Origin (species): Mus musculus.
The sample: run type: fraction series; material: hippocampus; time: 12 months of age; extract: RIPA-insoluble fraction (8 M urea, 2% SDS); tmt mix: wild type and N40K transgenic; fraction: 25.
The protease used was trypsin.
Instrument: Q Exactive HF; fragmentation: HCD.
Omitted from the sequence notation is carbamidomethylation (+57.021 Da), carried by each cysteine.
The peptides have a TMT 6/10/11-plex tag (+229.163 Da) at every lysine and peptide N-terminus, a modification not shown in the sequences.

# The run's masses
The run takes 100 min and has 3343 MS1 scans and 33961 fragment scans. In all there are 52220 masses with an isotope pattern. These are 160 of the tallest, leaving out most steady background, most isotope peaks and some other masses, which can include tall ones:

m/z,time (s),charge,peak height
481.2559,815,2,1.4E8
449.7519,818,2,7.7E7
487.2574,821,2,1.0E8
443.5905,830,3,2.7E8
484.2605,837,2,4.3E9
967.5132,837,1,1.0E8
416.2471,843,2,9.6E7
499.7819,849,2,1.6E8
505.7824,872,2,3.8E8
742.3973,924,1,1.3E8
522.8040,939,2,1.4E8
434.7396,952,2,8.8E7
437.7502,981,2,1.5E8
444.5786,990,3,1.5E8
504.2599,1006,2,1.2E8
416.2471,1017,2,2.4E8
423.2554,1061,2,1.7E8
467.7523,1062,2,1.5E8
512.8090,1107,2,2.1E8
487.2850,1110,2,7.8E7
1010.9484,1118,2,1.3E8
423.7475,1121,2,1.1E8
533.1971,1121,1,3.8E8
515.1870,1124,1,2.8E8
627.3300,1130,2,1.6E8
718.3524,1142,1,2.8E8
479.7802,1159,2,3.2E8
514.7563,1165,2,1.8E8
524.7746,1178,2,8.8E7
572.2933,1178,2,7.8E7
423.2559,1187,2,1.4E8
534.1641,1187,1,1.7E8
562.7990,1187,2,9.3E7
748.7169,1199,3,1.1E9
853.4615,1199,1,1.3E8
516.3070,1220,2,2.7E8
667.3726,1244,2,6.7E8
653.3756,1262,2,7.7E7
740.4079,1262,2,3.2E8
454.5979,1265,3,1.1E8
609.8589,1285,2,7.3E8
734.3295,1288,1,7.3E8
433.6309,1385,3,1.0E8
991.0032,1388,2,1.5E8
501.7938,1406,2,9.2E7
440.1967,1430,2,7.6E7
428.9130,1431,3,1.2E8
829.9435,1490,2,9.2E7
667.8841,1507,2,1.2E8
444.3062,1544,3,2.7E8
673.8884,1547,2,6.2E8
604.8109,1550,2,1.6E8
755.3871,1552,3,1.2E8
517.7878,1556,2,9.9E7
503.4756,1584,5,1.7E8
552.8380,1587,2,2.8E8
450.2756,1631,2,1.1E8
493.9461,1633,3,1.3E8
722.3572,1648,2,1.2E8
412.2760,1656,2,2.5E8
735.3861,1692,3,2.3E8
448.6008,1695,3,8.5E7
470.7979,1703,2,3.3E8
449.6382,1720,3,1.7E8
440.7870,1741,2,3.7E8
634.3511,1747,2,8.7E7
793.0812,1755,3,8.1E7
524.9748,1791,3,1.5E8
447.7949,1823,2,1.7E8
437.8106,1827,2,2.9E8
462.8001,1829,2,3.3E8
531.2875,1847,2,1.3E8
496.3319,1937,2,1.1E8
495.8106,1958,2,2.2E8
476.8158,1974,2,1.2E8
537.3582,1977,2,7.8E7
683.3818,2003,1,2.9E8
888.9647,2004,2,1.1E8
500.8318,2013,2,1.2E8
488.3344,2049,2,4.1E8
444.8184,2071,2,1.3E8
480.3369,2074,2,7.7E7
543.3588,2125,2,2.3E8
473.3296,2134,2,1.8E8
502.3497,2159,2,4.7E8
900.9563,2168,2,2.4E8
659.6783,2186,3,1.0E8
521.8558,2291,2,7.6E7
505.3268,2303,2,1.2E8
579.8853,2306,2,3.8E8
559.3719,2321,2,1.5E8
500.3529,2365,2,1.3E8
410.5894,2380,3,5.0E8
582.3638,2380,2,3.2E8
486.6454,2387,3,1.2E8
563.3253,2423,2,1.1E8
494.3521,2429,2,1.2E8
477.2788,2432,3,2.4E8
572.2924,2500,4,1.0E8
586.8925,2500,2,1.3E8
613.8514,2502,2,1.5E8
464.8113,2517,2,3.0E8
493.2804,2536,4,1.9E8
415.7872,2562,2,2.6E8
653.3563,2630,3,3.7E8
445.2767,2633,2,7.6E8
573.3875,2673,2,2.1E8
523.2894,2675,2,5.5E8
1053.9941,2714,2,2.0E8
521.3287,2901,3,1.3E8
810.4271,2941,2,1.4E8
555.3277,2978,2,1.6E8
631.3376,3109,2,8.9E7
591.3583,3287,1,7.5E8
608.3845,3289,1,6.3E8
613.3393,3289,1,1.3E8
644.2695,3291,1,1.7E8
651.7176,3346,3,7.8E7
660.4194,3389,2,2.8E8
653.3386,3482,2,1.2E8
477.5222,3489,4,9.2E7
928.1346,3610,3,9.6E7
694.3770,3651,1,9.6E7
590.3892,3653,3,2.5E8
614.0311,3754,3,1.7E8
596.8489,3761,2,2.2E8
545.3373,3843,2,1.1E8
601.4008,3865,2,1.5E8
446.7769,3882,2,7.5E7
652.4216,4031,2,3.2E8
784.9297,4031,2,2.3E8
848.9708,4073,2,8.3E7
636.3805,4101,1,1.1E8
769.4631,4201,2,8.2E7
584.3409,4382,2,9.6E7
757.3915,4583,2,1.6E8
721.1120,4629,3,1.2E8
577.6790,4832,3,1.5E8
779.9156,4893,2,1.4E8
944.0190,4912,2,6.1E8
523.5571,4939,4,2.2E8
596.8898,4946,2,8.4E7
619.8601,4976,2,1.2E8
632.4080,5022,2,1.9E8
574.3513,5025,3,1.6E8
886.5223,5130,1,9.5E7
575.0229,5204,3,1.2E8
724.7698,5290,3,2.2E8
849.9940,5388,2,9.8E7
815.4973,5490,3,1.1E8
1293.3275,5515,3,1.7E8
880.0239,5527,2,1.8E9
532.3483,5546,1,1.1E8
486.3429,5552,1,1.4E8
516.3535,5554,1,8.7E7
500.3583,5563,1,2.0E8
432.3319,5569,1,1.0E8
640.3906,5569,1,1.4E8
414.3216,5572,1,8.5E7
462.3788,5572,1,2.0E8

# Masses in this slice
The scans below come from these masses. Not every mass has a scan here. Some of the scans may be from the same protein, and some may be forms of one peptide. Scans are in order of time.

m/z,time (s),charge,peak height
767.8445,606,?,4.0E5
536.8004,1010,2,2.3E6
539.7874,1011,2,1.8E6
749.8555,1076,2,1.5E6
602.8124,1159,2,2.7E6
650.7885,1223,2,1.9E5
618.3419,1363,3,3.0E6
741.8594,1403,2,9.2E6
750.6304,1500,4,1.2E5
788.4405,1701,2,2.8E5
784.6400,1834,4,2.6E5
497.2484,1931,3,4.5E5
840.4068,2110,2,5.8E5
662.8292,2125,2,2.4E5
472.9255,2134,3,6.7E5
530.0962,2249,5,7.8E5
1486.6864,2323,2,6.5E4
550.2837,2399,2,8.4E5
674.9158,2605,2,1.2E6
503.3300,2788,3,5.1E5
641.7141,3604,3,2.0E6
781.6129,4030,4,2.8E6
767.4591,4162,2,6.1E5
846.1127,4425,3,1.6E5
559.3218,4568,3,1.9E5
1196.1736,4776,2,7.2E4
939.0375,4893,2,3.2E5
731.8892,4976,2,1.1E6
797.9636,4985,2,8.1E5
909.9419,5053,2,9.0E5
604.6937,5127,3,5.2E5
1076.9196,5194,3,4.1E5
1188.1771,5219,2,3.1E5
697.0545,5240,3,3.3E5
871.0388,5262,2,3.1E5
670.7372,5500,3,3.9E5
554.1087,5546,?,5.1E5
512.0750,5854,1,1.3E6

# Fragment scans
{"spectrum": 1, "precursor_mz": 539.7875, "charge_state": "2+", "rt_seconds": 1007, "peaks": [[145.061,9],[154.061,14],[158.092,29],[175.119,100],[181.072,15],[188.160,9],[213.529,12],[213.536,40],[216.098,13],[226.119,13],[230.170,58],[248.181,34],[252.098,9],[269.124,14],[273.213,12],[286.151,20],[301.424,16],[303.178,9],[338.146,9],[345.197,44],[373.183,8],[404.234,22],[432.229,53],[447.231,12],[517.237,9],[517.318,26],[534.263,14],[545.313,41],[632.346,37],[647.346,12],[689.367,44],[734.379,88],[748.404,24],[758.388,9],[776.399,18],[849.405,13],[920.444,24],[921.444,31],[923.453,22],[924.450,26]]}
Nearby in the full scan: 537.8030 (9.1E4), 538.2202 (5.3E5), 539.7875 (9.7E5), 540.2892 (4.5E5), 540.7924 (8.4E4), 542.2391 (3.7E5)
Annotated peaks:
175.119	y1 +R
303.178	y2 +Q
447.231	y4 +GS
534.263	y5 +S
647.346	y6 +L
734.379	y7 +S
345.197	b1 +D
432.229	b2 +S
545.313	b3 +L
632.346	b4 +S
689.367	b5 +G
776.399	b6 +S
158.092	y1-NH3
286.151	y2-NH3
373.183	y3-NH3
517.237	y5-NH3
758.388	b6-H2O
404.234	a2
517.318	a3
748.404	a6
145.061	int SG
216.098	int SQ
230.170	intact tag
First choice: DSLSGSQR
Estimated probability: 99%
From: Hamartin (Tsc1, Q9EP53)

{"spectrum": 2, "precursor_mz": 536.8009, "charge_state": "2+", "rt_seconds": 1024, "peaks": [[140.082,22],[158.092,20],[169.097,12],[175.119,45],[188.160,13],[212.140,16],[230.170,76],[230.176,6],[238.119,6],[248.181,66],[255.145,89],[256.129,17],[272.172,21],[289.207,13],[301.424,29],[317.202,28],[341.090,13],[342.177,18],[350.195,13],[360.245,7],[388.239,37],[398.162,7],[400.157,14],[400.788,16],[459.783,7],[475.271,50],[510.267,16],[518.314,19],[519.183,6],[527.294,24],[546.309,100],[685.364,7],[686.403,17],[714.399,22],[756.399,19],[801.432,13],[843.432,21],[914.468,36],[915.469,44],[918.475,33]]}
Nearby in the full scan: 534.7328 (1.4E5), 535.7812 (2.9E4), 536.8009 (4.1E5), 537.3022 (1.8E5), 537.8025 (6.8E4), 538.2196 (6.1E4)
Annotated peaks:
175.119	y1 +R
272.172	y2 +P
527.294	y5 +PAS
685.364	y7 +SA
756.399	y8 +A
317.202	b1 +S
388.239	b2 +A
475.271	b3 +S
546.309	b4 +A
714.399	b6 +PA
801.432	b7 +S
158.092	y1-NH3
255.145	y2-NH3
342.177	y3-NH3
510.267	y5-NH3
289.207	a1
360.245	a2
518.314	a4
686.403	a6
169.097	int AP
238.119	int SAP-H2O
256.129	int SAP
230.170	intact tag
First choice: SASAPASPR
Estimated probability: 99%
From: Catenin delta-2 (Ctnnd2, O35927)

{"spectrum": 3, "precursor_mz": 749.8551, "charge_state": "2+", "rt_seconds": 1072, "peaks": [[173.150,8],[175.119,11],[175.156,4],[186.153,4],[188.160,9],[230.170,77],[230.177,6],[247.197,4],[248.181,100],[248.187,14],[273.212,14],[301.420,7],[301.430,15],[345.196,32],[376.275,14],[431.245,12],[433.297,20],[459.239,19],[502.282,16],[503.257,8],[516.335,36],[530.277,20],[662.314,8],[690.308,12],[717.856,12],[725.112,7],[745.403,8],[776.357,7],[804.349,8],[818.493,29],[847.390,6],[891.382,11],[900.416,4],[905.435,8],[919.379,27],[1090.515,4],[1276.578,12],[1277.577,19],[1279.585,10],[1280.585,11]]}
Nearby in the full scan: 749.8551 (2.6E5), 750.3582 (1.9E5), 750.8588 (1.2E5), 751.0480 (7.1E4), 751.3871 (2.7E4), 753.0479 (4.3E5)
Annotated peaks:
376.275	y1 +K
433.297	y2 +G
345.196	b1 +D
459.239	b2 +N
530.277	b3 +A
690.308	b4 +C
804.349	b5 +N
919.379	b6 +D
516.335	y3-CH4SO
745.403	y5-CH4SO
905.435	y6-CH4SO
1090.515	y8-CH4SO
431.245	a2
502.282	a3
662.314	a4
776.357	a5
891.382	a6
717.856	precursor-CH4SO++
230.170	intact tag
First choice: DNACNDM[Oxidation]GK
Estimated probability: 99%
From: Protein C10 (Grcc10, O35127)

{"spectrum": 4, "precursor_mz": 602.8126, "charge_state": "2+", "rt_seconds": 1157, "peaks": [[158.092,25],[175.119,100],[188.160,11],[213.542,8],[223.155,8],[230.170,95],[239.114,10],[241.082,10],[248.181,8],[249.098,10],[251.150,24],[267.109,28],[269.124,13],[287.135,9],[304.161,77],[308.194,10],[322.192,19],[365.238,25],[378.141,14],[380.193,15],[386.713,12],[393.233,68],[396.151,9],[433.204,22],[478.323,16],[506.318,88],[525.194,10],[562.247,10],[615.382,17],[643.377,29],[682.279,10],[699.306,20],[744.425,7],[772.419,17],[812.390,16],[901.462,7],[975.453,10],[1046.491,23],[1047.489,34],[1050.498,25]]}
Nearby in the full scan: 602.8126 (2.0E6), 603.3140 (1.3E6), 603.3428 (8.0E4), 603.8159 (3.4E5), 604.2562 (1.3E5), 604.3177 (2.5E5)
Annotated peaks:
175.119	y1 +R
304.161	y2 +E
433.204	y3 +E
562.247	y4 +E
699.306	y5 +H
812.390	y6 +L
393.233	b1 +Y
506.318	b2 +L
643.377	b3 +H
772.419	b4 +E
386.713	b4++
901.462	b5 +E
158.092	y1-NH3
287.135	y2-NH3
682.279	y5-NH3
365.238	a1
478.323	a2
615.382	a3
744.425	a4
223.155	int LH-CO
239.114	int HE-CO
249.098	int HE-H2O
251.150	int LH
267.109	int HE
378.141	int HEE-H2O
380.193	int LHE
396.151	int HEE
525.194	int HEEE
230.170	intact tag
First choice: YLHEEER
Estimated probability: 99%
From: Sickle tail protein (Skt, A2AQ25)

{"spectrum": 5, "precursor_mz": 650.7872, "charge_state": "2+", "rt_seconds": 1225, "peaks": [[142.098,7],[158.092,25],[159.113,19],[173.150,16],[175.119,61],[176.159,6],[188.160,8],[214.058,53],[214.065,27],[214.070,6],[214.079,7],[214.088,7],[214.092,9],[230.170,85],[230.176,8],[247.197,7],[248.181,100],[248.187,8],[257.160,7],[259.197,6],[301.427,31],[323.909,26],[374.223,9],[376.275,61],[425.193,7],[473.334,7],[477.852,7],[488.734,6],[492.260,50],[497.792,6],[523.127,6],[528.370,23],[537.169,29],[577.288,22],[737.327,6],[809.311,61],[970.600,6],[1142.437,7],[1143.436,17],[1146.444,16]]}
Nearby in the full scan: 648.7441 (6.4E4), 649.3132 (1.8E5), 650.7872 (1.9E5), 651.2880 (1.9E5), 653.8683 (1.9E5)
Annotated peaks:
175.119	y1 +R
492.260	y4 +MSV
374.223	b2 +GS
809.311	b5 +CCD
158.092	y1-NH3
257.160	y2-NH3
259.197	a1
523.127	int SCCD
230.170	intact tag
First choice: GSCCDMSVR
Estimated probability: 90%
From: Protocadherin 17 (Pcdh17, Q5HZI5)

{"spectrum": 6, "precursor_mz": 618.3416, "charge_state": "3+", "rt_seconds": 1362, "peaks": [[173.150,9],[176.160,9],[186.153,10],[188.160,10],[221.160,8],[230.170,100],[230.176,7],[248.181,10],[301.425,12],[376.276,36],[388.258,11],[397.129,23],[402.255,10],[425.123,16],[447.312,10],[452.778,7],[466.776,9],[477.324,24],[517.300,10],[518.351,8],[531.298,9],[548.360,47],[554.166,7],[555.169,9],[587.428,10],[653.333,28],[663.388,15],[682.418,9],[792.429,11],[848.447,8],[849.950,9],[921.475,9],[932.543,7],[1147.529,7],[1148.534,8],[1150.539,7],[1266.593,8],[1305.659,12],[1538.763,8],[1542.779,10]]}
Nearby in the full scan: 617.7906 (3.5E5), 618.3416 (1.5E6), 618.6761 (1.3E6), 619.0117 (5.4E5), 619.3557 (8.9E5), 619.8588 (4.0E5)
Annotated peaks:
376.276	y1 +K
477.324	y2 +T
548.360	y3 +A
663.388	y4 +D
792.429	y5 +E
921.475	y6 +E
1266.593	y9 +SEE
587.428	b1 +K
402.255	b3++ +SE
932.543	b4 +E
466.776	b4++
531.298	b5++ +E
1305.659	b7 +ED
653.333	b7++
230.170	intact tag
First choice: KSEEEEDATK
Estimated probability: 99%
From: RNA 3'-terminal phosphate cyclase (RtcA, Q9D7H3)

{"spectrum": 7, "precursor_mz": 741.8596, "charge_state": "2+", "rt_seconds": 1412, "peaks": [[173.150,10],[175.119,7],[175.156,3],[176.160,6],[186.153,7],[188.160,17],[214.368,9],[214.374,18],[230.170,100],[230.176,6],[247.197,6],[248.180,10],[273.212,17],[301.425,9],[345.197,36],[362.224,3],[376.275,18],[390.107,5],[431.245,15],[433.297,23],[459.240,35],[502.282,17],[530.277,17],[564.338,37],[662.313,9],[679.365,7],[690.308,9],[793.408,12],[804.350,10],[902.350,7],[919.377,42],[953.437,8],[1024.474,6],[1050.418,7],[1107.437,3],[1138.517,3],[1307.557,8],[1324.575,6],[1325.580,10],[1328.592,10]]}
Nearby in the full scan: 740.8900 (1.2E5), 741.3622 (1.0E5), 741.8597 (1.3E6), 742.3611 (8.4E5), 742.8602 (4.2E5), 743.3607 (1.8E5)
Relative to scan 3, the neutral mass is about 15.99 Da lighter. Shared peaks include that scan's b1, b2, b3, b4, b5, b6, y1 and y2.
Annotated peaks:
376.275	y1 +K
433.297	y2 +G
564.338	y3 +M
679.365	y4 +D
793.408	y5 +N
953.437	y6 +C
1024.474	y7 +A
1138.517	y8 +N
345.197	b1 +D
459.240	b2 +N
530.277	b3 +A
690.308	b4 +C
804.350	b5 +N
919.377	b6 +D
1050.418	b7 +M
1107.437	b8 +G
902.350	b6-NH3
431.245	a2
502.282	a3
662.313	a4
390.107	int CND
230.170	intact tag
First choice: DNACNDMGK
Estimated probability: 99%
From: Protein C10 (Grcc10, O35127)

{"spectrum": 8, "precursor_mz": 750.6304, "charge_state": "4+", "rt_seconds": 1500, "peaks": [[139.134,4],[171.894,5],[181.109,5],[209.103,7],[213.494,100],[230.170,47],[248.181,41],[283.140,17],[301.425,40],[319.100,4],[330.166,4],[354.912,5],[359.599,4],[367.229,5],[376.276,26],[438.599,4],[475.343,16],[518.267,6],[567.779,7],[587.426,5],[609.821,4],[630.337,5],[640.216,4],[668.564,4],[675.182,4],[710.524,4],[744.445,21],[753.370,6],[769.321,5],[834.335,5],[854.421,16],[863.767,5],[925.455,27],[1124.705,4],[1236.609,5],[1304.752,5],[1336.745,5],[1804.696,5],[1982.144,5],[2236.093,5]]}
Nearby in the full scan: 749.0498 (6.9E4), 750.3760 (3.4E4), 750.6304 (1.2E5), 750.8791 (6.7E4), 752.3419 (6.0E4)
Annotated peaks:
376.276	y1 +K
475.343	y2 +V
744.445	y5 +PGD
1236.609	y10
367.229	b1 +H
753.370	b4 +QEE
854.421	b5 +T
925.455	b6 +A
283.140	int PGQ
630.337	int PGQPLH
230.170	intact tag
First choice: HQEETAHAPGQPLHCSTGSPGDVK via the M+1 peak
Estimated probability: 90%
From: Sickle tail protein (Skt, A2AQ25)

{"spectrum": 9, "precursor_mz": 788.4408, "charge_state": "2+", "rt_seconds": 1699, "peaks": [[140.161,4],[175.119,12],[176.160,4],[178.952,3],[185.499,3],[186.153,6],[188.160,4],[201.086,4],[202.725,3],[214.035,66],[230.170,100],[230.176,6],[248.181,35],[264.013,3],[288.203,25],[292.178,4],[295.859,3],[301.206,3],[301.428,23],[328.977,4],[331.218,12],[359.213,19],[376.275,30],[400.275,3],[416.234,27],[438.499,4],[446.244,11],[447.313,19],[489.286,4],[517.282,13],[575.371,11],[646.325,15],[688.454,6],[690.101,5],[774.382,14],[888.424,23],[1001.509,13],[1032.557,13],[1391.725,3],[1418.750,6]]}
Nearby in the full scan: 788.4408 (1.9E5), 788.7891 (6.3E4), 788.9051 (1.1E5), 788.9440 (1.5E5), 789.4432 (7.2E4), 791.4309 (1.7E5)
Annotated peaks:
376.275	y1 +K
447.313	y2 +A
575.371	y3 +Q
688.454	y4 +L
359.213	b1 +E
446.244	b2 +S
517.282	b3 +A
646.325	b4 +E
774.382	b5 +Q
888.424	b6 +N
1001.509	b7 +L
331.218	a1
489.286	a3
230.170	intact tag
First choice: ESAEQNLQAK
Estimated probability: 99%
From: Tektin-2 (Tekt2, Q922G7)

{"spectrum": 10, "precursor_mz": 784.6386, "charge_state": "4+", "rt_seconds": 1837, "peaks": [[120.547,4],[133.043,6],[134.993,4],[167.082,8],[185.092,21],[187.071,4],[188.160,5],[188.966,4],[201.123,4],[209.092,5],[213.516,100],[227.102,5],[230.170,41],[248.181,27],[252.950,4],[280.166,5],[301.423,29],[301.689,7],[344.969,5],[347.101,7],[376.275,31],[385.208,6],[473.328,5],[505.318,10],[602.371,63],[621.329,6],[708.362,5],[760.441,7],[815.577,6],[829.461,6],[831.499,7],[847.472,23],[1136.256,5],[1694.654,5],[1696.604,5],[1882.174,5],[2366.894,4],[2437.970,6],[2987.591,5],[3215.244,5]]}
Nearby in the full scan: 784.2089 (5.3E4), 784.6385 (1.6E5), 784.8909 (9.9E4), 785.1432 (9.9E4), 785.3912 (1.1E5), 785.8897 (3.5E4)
Annotated peaks:
376.275	y1 +K
505.318	y2 +E
602.371	y3 +P
301.689	y3++
760.441	y5 +GT
847.472	y6 +S
831.499	b3 +KED
621.329	b7++
708.362	b9++ +SS
829.461	y6-H2O
347.101	int CGE
385.208	int PSIS
133.043	immonium C(cam)
230.170	intact tag
First choice: KEDGHSESSTCGEEPSISGTPEK
Estimated probability: 90%
From: Helicase-like transcription factor (Hltf, Q6PCN7)

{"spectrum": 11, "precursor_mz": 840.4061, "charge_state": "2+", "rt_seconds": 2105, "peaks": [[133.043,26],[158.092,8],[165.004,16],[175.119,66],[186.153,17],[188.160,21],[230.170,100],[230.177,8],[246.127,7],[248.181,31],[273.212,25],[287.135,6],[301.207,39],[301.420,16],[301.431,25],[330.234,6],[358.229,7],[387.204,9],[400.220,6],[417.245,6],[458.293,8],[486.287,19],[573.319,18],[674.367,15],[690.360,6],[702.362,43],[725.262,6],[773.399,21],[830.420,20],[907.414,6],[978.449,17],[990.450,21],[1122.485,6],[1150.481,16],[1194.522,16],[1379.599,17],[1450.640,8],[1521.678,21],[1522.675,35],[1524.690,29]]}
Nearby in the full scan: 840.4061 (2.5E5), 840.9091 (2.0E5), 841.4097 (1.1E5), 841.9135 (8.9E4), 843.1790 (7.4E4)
Annotated peaks:
175.119	y1 +R
417.245	y3 +LE
690.360	y5 +CL
907.414	y7 +GC
978.449	y8 +A
1194.522	y10 +SE
1379.599	y12 +GQ
301.207	b1 +A
358.229	b2 +G
486.287	b3 +Q
573.319	b4 +S
702.362	b5 +E
773.399	b6 +A
830.420	b7 +G
990.450	b8 +C
1150.481	b9 +C
158.092	y1-NH3
287.135	y2-NH3
400.220	y3-NH3
273.212	a1
330.234	a2
458.293	a3
674.367	a5
1122.485	a9
387.204	int CLL
133.043	immonium C(cam)
230.170	intact tag
First choice: AGQSEAGCCLLER
Estimated probability: 99%
From: Kelch-like protein 26 (Klhl26, Q8BGY4)

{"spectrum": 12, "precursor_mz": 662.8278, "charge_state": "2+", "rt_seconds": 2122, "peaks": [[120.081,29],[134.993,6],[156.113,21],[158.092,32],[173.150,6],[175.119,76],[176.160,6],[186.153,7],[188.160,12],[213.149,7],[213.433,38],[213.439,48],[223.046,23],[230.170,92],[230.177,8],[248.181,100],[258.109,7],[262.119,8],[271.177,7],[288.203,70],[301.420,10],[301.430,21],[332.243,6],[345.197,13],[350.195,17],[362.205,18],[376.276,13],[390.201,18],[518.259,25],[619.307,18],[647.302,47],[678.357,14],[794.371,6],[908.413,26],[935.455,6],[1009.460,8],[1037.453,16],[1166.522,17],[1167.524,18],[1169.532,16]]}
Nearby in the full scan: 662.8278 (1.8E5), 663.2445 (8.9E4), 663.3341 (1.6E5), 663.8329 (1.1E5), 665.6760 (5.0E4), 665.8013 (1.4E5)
Annotated peaks:
175.119	y1 +R
288.203	y2 +L
678.357	y5 +FNE
935.455	y7 +QE
390.201	b1 +C
518.259	b2 +Q
647.302	b3 +E
794.371	b4 +F
908.413	b5 +N
1037.453	b6 +E
158.092	y1-NH3
271.177	y2-NH3
362.205	a1
619.307	a3
1009.460	a6
258.109	int QE
262.119	int FN
120.081	immonium F
230.170	intact tag
First choice: CQEFNELR
Estimated probability: 99%
From: Synaptotagmin-3 (Syt3, O35681)

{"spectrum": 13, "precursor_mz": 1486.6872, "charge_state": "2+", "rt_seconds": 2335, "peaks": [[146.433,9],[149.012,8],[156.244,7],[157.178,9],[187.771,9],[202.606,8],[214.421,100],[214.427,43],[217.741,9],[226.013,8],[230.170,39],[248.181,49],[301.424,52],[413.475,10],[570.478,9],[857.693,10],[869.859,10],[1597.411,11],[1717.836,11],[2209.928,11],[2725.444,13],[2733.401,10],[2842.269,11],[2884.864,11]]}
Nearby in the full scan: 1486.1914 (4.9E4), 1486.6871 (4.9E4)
Annotated peaks: none
First choice: no reliable match

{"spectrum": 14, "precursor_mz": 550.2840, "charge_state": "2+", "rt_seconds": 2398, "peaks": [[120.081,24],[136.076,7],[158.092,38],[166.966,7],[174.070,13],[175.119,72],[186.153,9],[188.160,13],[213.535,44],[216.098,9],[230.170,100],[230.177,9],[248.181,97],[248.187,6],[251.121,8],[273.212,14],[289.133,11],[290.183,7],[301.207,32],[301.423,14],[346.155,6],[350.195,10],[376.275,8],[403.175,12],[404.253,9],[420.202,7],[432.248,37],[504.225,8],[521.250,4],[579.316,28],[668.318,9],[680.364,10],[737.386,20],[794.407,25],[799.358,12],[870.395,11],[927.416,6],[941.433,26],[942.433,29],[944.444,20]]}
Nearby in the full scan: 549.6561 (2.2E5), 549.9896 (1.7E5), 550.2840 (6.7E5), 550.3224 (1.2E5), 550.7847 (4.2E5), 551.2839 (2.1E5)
Annotated peaks:
175.119	y1 +R
420.202	y4 +GGM
521.250	y5 +T
668.318	y6 +F
799.358	y7 +M
301.207	b1 +A
432.248	b2 +M
579.316	b3 +F
680.364	b4 +T
737.386	b5 +G
794.407	b6 +G
158.092	y1-NH3
289.133	y2-NH3
346.155	y3-NH3
403.175	y4-NH3
504.225	y5-NH3
273.212	a1
404.253	a2
216.098	int TGG
120.081	immonium F
230.170	intact tag
First choice: AMFTGGMR
Estimated probability: 99%
From: Kelch-like protein 26 (Klhl26, Q8BGY4)

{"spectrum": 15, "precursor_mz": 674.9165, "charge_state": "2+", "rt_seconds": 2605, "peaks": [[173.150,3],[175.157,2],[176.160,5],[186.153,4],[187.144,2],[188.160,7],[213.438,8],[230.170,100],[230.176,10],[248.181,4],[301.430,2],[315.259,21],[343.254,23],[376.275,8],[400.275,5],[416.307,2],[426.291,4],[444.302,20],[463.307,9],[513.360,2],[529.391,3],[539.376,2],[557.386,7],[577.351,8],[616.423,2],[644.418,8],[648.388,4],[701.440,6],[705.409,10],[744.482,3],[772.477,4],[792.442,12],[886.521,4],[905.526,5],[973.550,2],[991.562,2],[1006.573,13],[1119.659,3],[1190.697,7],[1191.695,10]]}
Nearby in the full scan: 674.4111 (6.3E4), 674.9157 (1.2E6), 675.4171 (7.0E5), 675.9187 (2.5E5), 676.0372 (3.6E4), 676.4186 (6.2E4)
Annotated peaks:
376.275	y1 +K
463.307	y2 +S
577.351	y3 +N
648.388	y4 +A
705.409	y5 +G
792.442	y6 +S
905.526	y7 +L
1006.573	y8 +T
343.254	b1 +I
444.302	b2 +T
557.386	b3 +L
644.418	b4 +S
701.440	b5 +G
772.477	b6 +A
886.521	b7 +N
973.550	b8 +S
426.291	b2-H2O
539.376	b3-H2O
315.259	a1
416.307	a2
529.391	a3
616.423	a4
744.482	a6
230.170	intact tag
First choice: ITLSGANSK
Estimated probability: 99%
From: Zinc finger protein 800 (Znf800, Q0VEE6)

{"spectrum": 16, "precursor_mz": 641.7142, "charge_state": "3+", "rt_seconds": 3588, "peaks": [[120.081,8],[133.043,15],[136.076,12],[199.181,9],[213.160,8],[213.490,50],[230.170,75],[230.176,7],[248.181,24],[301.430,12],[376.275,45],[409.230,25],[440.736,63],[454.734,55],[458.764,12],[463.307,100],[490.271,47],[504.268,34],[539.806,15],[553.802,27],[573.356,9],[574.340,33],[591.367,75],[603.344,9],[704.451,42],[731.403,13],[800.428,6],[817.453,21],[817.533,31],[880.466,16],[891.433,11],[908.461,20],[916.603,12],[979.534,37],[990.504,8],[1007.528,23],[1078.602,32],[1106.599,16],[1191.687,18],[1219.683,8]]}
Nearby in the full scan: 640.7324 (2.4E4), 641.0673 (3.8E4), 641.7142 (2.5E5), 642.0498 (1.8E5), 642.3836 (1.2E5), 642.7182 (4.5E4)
Annotated peaks:
376.275	y1 +K
463.307	y2 +S
591.367	y3 +Q
704.451	y4 +L
817.533	y5 +L
916.603	y6 +V
908.461	b5
454.734	b5++
1007.528	b6 +V
504.268	b6++
1106.599	b7 +V
553.802	b7++
1219.683	b8 +L
573.356	y3-H2O
574.340	y3-NH3
603.344	b3-NH3
731.403	b4-NH3
891.433	b5-NH3
990.504	b6-NH3
880.466	a5
979.534	a6
1078.602	a7
1191.687	a8
213.160	int VL
133.043	immonium C(cam)
136.076	immonium Y
230.170	intact tag
First choice: RAYQCVVLLQSK
Estimated probability: 99%
From: Arginine--tRNA ligase, cytoplasmic (Rars1, Q9D0I9)

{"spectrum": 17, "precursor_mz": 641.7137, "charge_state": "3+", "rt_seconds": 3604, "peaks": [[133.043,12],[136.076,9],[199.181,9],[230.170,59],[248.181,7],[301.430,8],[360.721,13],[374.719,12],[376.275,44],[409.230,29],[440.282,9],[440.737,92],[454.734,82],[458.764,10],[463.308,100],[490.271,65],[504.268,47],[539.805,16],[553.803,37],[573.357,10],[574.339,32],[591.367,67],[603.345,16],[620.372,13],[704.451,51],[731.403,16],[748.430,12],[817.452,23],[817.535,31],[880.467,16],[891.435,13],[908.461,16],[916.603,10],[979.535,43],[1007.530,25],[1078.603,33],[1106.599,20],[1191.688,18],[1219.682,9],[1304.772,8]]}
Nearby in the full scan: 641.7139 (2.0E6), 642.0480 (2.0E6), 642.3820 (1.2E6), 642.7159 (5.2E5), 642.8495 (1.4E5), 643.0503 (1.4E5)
Same precursor as scan 16 and at about the same time. Shared peaks include that scan's b7++, b8, y1, y2, y3, y4, y5 and y6.
Annotated peaks:
376.275	y1 +K
463.308	y2 +S
591.367	y3 +Q
704.451	y4 +L
817.535	y5 +L
916.603	y6 +V
620.372	b3 +RAY
748.430	b4 +Q
374.719	b4++
908.461	b5 +C
454.734	b5++
1007.530	b6 +V
504.268	b6++
1106.599	b7 +V
553.803	b7++
1219.682	b8 +L
573.357	y3-H2O
574.339	y3-NH3
440.282	b2-NH3
603.345	b3-NH3
731.403	b4-NH3
891.435	b5-NH3
880.467	a5
979.535	a6
1078.603	a7
1191.688	a8
133.043	immonium C(cam)
136.076	immonium Y
230.170	intact tag
First choice: RAYQCVVLLQSK
Estimated probability: 99%
From: Arginine--tRNA ligase, cytoplasmic (Rars1, Q9D0I9)

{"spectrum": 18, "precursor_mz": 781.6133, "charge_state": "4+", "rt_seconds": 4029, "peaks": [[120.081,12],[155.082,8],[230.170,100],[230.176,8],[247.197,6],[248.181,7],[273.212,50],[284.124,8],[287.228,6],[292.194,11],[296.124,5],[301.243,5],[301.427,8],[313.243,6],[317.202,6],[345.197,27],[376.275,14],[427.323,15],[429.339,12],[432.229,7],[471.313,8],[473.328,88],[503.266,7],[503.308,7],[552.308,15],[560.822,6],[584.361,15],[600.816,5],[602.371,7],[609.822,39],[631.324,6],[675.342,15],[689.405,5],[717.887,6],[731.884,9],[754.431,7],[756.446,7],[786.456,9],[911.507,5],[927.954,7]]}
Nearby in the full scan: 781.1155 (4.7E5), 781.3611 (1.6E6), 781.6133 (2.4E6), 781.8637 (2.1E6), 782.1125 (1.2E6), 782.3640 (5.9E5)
Annotated peaks: none
First choice: unidentified

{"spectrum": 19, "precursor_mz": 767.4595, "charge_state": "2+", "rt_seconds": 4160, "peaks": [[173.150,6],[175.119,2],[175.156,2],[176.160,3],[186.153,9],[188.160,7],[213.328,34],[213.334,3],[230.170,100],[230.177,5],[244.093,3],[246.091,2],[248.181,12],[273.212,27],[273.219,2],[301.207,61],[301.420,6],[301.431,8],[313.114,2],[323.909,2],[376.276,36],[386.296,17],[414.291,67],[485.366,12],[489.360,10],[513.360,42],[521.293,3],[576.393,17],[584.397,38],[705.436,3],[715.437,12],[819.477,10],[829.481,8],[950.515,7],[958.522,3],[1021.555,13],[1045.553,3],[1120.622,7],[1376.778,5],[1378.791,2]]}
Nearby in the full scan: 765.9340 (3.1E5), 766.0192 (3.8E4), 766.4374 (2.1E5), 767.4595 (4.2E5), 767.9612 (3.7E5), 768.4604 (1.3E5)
Annotated peaks:
376.276	y1 +K
489.360	y2 +L
576.393	y3 +S
705.436	y4 +E
819.477	y5 +N
950.515	y6 +M
1021.555	y7 +A
1120.622	y8 +V
301.207	b1 +A
414.291	b2 +L
513.360	b3 +V
584.397	b4 +A
715.437	b5 +M
829.481	b6 +N
958.522	b7 +E
1045.553	b8 +S
273.212	a1
386.296	a2
485.366	a3
244.093	int NE
246.091	int MN
230.170	intact tag
First choice: ALVAMNESLK
Estimated probability: 99%
From: Coiled-coil domain-containing protein 93 (Ccdc93, Q7TQK5)

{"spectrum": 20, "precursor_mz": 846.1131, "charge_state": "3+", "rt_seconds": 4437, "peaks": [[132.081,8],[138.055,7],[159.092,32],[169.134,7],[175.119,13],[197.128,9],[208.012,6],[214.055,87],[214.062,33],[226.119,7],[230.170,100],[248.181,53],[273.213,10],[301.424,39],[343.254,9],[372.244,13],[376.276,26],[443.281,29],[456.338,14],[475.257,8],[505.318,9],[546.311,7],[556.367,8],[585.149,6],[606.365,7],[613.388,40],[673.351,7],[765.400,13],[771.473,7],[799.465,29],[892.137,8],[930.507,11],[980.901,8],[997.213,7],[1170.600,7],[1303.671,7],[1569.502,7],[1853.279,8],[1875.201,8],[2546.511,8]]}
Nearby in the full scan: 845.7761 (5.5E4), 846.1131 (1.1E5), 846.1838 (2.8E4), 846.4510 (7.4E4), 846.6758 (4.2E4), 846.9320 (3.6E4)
Annotated peaks:
175.119	y1 +R
372.244	b2 +AA
443.281	b3 +A
556.367	b4 +I
613.388	b5 +G
799.465	b6 +W
930.507	b7 +M
765.400	y6-NH3
273.213	a1
771.473	a6
159.092	immonium W
230.170	intact tag
First choice: AAAIGWMPVASGPM[Oxidation]PAPPRQER via the M+1 peak
Estimated probability: 45%
Competing matches: AAAIGWMP[Oxidation]VASGPMPAPPRQER via the M+1 peak 15%; AAAIGWMPVASGP[Oxidation]MPAPPRQER via the M+1 peak 15%; AAAIGWMPVASGPMP[Oxidation]APPRQER via the M+1 peak 15%
From: A-type voltage-gated potassium channel KCND2 (Kcnd2, Q9Z0V2)

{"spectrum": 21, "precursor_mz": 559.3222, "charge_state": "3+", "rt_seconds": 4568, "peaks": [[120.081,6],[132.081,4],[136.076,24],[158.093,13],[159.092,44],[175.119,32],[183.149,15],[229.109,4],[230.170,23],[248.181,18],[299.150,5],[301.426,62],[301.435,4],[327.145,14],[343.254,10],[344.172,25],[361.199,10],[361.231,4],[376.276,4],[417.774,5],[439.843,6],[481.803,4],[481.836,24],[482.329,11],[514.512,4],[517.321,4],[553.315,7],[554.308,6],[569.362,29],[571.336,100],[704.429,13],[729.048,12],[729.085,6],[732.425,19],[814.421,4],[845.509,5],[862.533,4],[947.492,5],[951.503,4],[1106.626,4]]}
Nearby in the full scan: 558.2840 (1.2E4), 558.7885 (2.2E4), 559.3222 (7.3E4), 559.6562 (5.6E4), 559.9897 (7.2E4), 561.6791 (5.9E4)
Annotated peaks:
175.119	y1 +R
361.199	y2 +W
571.336	y4 +PI
814.421	y6 +QD
343.254	b1 +I
862.533	b5
553.315	b7++ +QD
158.093	y1-NH3
344.172	y2-NH3
554.308	y4-NH3
482.329	b2-NH3
569.362	b3-NH3
732.425	b4-NH3
845.509	b5-NH3
136.076	immonium Y
159.092	immonium W
230.170	intact tag
First choice: IRSYLQDPIWR
Estimated probability: 99%
From: Cytoplasmic FMR1-interacting protein 2 (Cyfip2, Q5SQX6)

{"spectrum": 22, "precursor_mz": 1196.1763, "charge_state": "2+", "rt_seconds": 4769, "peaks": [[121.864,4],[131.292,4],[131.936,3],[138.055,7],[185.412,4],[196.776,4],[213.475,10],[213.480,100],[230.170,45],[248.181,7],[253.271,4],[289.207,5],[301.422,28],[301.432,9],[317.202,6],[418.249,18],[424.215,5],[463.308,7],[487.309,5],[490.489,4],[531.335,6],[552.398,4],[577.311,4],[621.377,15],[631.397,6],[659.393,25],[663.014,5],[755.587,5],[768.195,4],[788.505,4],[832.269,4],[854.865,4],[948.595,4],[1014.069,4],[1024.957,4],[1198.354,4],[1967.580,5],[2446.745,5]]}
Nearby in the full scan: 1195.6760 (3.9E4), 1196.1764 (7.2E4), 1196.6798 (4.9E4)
Annotated peaks:
463.308	y2 +SK
621.377	y4 +GT
948.595	y7 +TLL
317.202	b1 +S
418.249	b2 +T
531.335	b3 +L
659.393	b4 +Q
289.207	a1
631.397	a4
230.170	intact tag
First choice: STLQPM[Oxidation]PNGATVTLLGTSK via the M+1 peak
Estimated probability: 70%
Competing matches: STLQPMP[Oxidation]NGATVTLLGTSK via the M+1 peak 10%; STLQP[Oxidation]MPNGATVTLLGTSK via the M+1 peak 10%
From: Serine-rich coiled-coil domain-containing protein 2 (Ccser2, Q3UHI0)

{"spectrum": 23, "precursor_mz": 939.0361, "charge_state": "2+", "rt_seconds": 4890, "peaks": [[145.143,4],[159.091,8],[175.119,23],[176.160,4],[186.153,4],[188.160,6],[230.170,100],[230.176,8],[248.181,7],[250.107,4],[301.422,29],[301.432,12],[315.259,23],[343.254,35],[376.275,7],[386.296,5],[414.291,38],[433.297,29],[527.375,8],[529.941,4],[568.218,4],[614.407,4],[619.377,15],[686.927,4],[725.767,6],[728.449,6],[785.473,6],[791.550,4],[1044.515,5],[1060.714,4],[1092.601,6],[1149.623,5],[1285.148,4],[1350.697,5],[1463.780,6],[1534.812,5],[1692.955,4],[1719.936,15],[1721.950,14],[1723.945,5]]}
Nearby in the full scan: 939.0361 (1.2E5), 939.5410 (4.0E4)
Annotated peaks:
175.119	y1 +R
1092.601	y10
1149.623	y11 +G
1350.697	y13 +SN
1463.780	y14 +L
1534.812	y15 +A
343.254	b1 +L
414.291	b2 +A
527.375	b3 +L
614.407	b4 +S
728.449	b5 +N
785.473	b6 +G
315.259	a1
386.296	a2
230.170	intact tag
First choice: LALSNGPAVSSTLVYR
Estimated probability: 90%
From: Serine-rich coiled-coil domain-containing protein 2 (Ccser2, Q3UHI0)

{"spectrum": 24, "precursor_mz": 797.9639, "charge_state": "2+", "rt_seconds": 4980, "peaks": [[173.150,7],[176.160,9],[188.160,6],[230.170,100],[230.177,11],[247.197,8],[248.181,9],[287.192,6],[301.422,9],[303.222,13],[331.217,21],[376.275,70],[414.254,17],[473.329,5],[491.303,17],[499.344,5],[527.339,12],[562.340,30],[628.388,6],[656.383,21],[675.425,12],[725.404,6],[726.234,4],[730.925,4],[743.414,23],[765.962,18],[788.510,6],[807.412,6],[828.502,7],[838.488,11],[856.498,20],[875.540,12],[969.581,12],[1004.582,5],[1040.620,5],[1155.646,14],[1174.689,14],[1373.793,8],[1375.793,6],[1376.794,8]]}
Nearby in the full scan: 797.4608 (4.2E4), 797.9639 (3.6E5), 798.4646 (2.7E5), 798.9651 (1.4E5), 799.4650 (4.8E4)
Annotated peaks:
376.275	y1 +K
491.303	y2 +D
562.340	y3 +A
675.425	y4 +I
788.510	y5 +L
875.540	y6 +S
1004.582	y7 +E
331.217	b1 +T
807.412	b5
414.254	b2-CH4SO
527.339	b3-CH4SO
656.383	b4-CH4SO
743.414	b5-CH4SO
856.498	b6-CH4SO
969.581	b7-CH4SO
1040.620	b8-CH4SO
1155.646	b9-CH4SO
303.222	a1
765.962	precursor-CH4SO++
230.170	intact tag
First choice: TM[Oxidation]LESLIADK
Estimated probability: 99%
From: Cytoplasmic FMR1-interacting protein 2 (Cyfip2, Q5SQX6) (or a close relative)

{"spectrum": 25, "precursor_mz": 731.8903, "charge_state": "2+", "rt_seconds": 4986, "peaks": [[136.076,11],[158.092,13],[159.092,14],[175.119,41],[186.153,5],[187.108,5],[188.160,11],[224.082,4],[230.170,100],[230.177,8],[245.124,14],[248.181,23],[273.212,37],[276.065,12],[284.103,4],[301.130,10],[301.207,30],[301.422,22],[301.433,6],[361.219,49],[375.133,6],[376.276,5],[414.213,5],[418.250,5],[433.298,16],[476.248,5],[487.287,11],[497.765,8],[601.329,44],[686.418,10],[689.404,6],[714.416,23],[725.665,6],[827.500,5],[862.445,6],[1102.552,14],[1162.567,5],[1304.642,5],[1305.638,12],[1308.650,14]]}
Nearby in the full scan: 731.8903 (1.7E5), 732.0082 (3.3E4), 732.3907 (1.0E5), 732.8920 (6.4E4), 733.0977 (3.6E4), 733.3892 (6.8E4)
Annotated peaks:
175.119	y1 +R
361.219	y3 +VS
476.248	y4 +D
862.445	y7 +LIC
1162.567	y9 +WN
301.207	b1 +A
487.287	b2 +W
601.329	b3 +N
714.416	b4 +L
827.500	b5 +I
1102.552	b7 +CD
158.092	y1-NH3
245.124	y2-NH3
273.212	a1
686.418	a4
187.108	int VS
276.065	int CD
301.130	int WN
375.133	int CDV
414.213	int WNL
159.092	immonium W
230.170	intact tag
First choice: AWNLICDVSR
Estimated probability: 99%
From: Arginine--tRNA ligase, cytoplasmic (Rars1, Q9D0I9)

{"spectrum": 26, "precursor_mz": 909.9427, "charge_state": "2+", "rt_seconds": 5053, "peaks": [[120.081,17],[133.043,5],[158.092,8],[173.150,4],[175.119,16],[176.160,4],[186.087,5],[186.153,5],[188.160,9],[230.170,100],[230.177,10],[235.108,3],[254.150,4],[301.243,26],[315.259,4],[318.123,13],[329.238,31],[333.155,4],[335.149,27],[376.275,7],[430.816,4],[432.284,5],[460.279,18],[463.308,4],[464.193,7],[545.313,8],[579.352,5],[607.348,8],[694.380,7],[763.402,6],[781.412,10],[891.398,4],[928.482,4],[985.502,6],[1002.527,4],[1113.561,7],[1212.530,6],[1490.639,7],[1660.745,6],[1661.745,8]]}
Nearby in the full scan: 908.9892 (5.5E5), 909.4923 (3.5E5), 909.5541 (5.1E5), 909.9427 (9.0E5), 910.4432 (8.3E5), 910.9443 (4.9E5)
Annotated peaks:
175.119	y1 +R
335.149	y2 +C
464.193	y3 +E
891.398	y7
1212.530	y10 +SSF
1490.639	y12 +MF
329.238	b1 +V
460.279	b2 +M
607.348	b3 +F
694.380	b4 +S
781.412	b5 +S
928.482	b6 +F
985.502	b7 +G
1113.561	b8 +Q
158.092	y1-NH3
318.123	y2-NH3
763.402	b5-H2O
301.243	a1
432.284	a2
579.352	a3
186.087	int GQ
235.108	int FS
333.155	int FGQ
120.081	immonium F
133.043	immonium C(cam)
230.170	intact tag
First choice: VMFSSFGQIEECR
Estimated probability: 99%
From: CUGBP Elav-like family member 1 (Celf1, P28659)

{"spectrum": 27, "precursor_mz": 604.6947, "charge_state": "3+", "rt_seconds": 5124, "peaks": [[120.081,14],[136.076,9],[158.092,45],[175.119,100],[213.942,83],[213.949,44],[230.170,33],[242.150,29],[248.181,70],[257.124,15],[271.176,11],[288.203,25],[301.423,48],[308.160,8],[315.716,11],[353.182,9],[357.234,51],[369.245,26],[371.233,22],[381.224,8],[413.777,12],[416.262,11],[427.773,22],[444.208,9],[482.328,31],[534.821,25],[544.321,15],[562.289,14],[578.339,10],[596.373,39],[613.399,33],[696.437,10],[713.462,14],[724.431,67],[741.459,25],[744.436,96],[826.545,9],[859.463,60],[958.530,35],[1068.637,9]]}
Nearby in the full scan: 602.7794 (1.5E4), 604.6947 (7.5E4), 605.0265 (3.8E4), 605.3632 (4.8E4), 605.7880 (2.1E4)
Annotated peaks:
175.119	y1 +R
288.203	y2 +L
416.262	y3 +Q
544.321	y4 +Q
744.436	y6 +SL
859.463	y7 +D
958.530	y8 +V
613.399	b3 +RLN
741.459	b4 +Q
371.233	b4++
427.773	b5++ +L
1068.637	b7 +VD
534.821	b7++
578.339	b8++ +S
158.092	y1-NH3
271.176	y2-NH3
482.328	b2-NH3
596.373	b3-NH3
724.431	b4-NH3
713.462	a4
242.150	int QL
257.124	int QQ
444.208	int DSLQ
230.170	intact tag
First choice: RLNQLVDSLQQLR
Estimated probability: 99%
From: Nuclear pore complex protein Nup214 (Nup214, Q80U93)

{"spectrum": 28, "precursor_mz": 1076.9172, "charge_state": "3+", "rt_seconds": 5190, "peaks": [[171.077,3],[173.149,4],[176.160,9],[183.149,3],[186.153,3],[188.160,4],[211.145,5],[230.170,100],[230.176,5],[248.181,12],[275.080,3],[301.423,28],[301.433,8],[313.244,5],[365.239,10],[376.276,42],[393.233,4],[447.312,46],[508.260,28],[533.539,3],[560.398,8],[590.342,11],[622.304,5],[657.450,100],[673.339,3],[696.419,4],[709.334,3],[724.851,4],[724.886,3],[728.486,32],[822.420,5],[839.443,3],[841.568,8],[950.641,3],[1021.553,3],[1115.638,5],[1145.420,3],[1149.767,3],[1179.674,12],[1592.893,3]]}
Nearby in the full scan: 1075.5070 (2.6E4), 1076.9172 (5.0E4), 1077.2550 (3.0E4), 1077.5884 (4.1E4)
Annotated peaks:
376.276	y1 +K
447.312	y2 +A
560.398	y3 +L
657.450	y4 +P
728.486	y5 +A
841.568	y6 +L
1115.638	y8 +NC
393.233	b1 +Y
508.260	b2 +D
622.304	b3 +N
709.334	b4 +S
822.420	b5 +L
1179.674	b6 +K
590.342	b6++
696.419	b8++ +IV
1592.893	b10 +SN
365.239	a1
183.149	int PL-CO
211.145	int PL
275.080	int NC
230.170	intact tag
First choice: YDNSLKIVSNASCTTNCLAPLAK via the M+1 peak
Estimated probability: 90%
Competing matches: YDNSLKIVSN[Deamidated]ASCTTNCLAPLAK 5%
From: Glyceraldehyde-3-phosphate dehydrogenase (Gapdh, P16858)

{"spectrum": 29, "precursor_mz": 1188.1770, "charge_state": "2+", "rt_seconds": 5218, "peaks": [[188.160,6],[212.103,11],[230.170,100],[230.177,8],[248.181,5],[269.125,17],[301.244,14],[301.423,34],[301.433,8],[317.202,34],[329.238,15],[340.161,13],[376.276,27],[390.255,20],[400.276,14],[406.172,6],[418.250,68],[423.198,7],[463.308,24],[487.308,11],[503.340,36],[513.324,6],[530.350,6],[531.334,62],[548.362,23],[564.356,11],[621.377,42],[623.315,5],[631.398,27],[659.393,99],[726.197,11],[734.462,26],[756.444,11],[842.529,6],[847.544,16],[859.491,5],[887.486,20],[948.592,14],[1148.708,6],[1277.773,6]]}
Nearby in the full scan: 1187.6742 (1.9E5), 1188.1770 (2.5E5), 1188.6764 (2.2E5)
Annotated peaks:
376.276	y1 +K
463.308	y2 +S
564.356	y3 +T
621.377	y4 +G
734.462	y5 +L
847.544	y6 +L
948.592	y7 +T
1148.708	y9 +TV
317.202	b1 +S
418.250	b2 +T
531.334	b3 +L
659.393	b4 +Q
756.444	b5 +P
887.486	b6 +M
513.324	b3-H2O
390.255	a2
503.340	a3
631.398	a4
859.491	a6
212.103	int PN
269.125	int PNG
340.161	int PNGA
230.170	intact tag
First choice: STLQPMPNGATVTLLGTSK via the M+1 peak
Estimated probability: 95%
From: Serine-rich coiled-coil domain-containing protein 2 (Ccser2, Q3UHI0)

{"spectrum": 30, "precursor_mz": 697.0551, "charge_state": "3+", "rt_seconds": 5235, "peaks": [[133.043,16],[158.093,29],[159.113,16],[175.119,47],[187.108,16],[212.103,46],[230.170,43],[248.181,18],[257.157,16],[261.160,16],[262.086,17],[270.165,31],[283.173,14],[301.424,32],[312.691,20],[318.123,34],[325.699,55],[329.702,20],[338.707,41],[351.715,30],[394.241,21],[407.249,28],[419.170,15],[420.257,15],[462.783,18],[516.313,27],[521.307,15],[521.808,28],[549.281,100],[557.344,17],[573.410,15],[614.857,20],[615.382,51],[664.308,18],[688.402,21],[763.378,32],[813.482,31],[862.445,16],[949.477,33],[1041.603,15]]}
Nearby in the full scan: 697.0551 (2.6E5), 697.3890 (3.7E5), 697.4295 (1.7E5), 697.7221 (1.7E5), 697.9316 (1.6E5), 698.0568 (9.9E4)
Annotated peaks:
175.119	y1 +R
549.281	y4 +LTC
664.308	y5 +D
763.378	y6 +V
862.445	y7 +V
949.477	y8 +S
1041.603	b7
521.307	b7++
158.093	y1-NH3
318.123	y2-NH3
419.170	y3-NH3
516.313	b2-NH3
615.382	b3-NH3
813.482	b5-NH3
407.249	b5-NH3++
159.113	int VS-CO
187.108	int VS
212.103	int PN
262.086	int TC
133.043	immonium C(cam)
230.170	intact tag
First choice: FRVPTPNVSVVDLTCR
Estimated probability: 90%
From: Glyceraldehyde-3-phosphate dehydrogenase (Gapdh, P16858) (or a close relative)

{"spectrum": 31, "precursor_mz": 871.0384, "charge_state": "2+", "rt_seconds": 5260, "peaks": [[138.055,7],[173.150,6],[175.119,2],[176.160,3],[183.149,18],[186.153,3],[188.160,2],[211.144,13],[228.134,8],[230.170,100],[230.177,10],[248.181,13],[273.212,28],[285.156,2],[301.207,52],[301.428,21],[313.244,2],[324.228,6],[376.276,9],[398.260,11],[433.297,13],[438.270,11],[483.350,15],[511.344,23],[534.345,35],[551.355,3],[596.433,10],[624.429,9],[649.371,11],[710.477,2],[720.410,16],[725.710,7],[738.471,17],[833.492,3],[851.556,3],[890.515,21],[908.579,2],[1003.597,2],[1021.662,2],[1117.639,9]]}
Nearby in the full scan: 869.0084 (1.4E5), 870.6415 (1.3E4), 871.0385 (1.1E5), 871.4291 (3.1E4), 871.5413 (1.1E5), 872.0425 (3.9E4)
Annotated peaks:
376.276	y1 +K
433.297	y2 +G
534.345	y3 +T
649.371	y4 +D
720.410	y5 +A
833.492	y6 +I
890.515	y7 +G
1003.597	y8 +I
1117.639	y9 +N
301.207	b1 +A
398.260	b2 +P
511.344	b3 +I
624.429	b4 +I
738.471	b5 +N
851.556	b6 +I
908.579	b7 +G
1021.662	b8 +I
273.212	a1
483.350	a3
596.433	a4
710.477	a5
183.149	int PI-CO
211.144	int PI
228.134	int IN
285.156	int NIG
324.228	int PII
438.270	int PIIN
551.355	int PIINI
230.170	intact tag
First choice: APIINIGIADTGK
Estimated probability: 99%
From: Transducin beta-like protein 2 (Tbl2, Q9R099)

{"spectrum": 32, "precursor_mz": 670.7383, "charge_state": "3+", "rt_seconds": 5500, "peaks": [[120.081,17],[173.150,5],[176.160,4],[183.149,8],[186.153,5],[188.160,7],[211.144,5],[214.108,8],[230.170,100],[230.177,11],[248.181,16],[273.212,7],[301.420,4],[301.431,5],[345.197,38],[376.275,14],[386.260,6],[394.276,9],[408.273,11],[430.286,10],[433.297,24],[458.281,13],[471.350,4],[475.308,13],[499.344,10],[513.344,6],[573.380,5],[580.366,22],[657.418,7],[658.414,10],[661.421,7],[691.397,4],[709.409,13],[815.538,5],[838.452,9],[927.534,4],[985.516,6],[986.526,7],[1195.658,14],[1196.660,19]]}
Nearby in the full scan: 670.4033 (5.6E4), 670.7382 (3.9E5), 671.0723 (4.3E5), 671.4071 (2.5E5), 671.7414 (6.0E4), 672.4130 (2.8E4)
Annotated peaks:
376.275	y1 +K
433.297	y2 +G
580.366	y3 +F
709.409	y4 +E
838.452	y5 +E
985.516	y6 +F
1195.658	y8 +PL
345.197	b1 +D
458.281	b2 +L
815.538	b3 +K
408.273	b3++
513.344	b5++ +PL
691.397	y4-H2O
430.286	a2
183.149	int PL-CO
211.144	int PL
471.350	int LK
120.081	immonium F
230.170	intact tag
986.526	y6 isotope
1196.660	y8 isotope
First choice: DLKPLFEEFGK
Estimated probability: 99%
From: CUGBP Elav-like family member 4 (Celf4, Q7TSY6)

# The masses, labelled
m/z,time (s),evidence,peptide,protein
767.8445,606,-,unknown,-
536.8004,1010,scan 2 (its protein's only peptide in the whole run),SASAPASPR,Ctnnd2 (rests on one peptide)
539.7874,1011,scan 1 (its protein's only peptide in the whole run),DSLSGSQR,Tsc1 (rests on one peptide)
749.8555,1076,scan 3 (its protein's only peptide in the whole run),DNACNDM[Oxidation]GK,Grcc10 (rests on one peptide)
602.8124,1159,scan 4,YLHEEER,Skt
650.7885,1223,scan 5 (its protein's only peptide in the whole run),GSCCDMSVR,Pcdh17 (rests on one peptide)
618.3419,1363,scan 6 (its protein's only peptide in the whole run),KSEEEEDATK,RtcA (rests on one peptide)
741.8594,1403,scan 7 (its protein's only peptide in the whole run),DNACNDMGK,Grcc10 (rests on one peptide)
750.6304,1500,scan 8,HQEETAHAPGQPLHCSTGSPGDVK via the M+1 peak,Skt
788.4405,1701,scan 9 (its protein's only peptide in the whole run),ESAEQNLQAK,Tekt2 (rests on one peptide)
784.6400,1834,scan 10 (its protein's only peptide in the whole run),KEDGHSESSTCGEEPSISGTPEK,Hltf (rests on one peptide)
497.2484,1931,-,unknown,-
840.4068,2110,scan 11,AGQSEAGCCLLER,Klhl26
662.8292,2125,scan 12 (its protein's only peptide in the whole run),CQEFNELR,Syt3 (rests on one peptide)
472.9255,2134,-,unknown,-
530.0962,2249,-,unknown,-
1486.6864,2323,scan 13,unknown,-
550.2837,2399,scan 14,AMFTGGMR,Klhl26
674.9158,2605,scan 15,ITLSGANSK,Znf800
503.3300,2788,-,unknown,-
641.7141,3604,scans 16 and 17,RAYQCVVLLQSK,Rars1
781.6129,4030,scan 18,unknown,-
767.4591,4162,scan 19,ALVAMNESLK,Ccdc93
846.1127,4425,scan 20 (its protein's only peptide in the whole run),AAAIGWMPVASGPM[Oxidation]PAPPRQER via the M+1 peak (site uncertain),Kcnd2 (rests on one peptide)
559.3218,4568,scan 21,IRSYLQDPIWR,Cyfip2
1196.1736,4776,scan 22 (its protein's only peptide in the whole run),STLQPM[Oxidation]PNGATVTLLGTSK via the M+1 peak (site uncertain),Ccser2 (rests on one peptide)
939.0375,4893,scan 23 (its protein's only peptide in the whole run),LALSNGPAVSSTLVYR,Ccser2 (rests on one peptide)
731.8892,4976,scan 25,AWNLICDVSR,Rars1
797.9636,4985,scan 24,TM[Oxidation]LESLIADK,Cyfip2 (or a close relative)
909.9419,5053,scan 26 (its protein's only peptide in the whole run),VMFSSFGQIEECR,Celf1 (rests on one peptide)
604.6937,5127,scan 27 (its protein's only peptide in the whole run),RLNQLVDSLQQLR,Nup214 (rests on one peptide)
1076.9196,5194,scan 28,YDNSLKIVSNASCTTNCLAPLAK via the M+1 peak,Gapdh
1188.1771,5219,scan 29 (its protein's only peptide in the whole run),STLQPMPNGATVTLLGTSK via the M+1 peak,Ccser2 (rests on one peptide)
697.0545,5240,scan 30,FRVPTPNVSVVDLTCR,Gapdh (or a close relative)
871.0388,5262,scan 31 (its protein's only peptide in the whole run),APIINIGIADTGK,Tbl2 (rests on one peptide)
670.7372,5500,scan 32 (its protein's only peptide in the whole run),DLKPLFEEFGK,Celf4 (rests on one peptide)
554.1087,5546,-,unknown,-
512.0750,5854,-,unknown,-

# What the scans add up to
- Scans 4 and 8: 2 peptides of Sickle tail protein (Skt, A2AQ25). These scans cover residues 714-720 and 851-874 of its 1946 residues.
- Scans 11 and 14: 2 peptides of Kelch-like protein 26 (Klhl26, Q8BGY4). These scans cover residues 81-88 and 538-550 of its 606 residues.
- Scans 16, 17 and 25: 2 peptides of Arginine--tRNA ligase, cytoplasmic (Rars1, Q9D0I9). These scans cover residues 289-300 and 307-316 of its 660 residues.
- Scans 21 and 24: 2 peptides of Cytoplasmic FMR1-interacting protein 2 (Cyfip2, Q5SQX6). These scans cover residues 563-572 and 1099-1109 of its 1253 residues. 1 of the peptides could also come from a close relative.
- Scans 22, 23 and 29: 2 peptides of Serine-rich coiled-coil domain-containing protein 2 (Ccser2, Q3UHI0). These scans cover residues 25-43 and 300-315 of its 833 residues.
- Scans 28 and 30: 2 peptides of Glyceraldehyde-3-phosphate dehydrogenase (Gapdh, P16858). These scans cover residues 138-160 and 231-246 of its 333 residues. 1 of the peptides could also come from a close relative.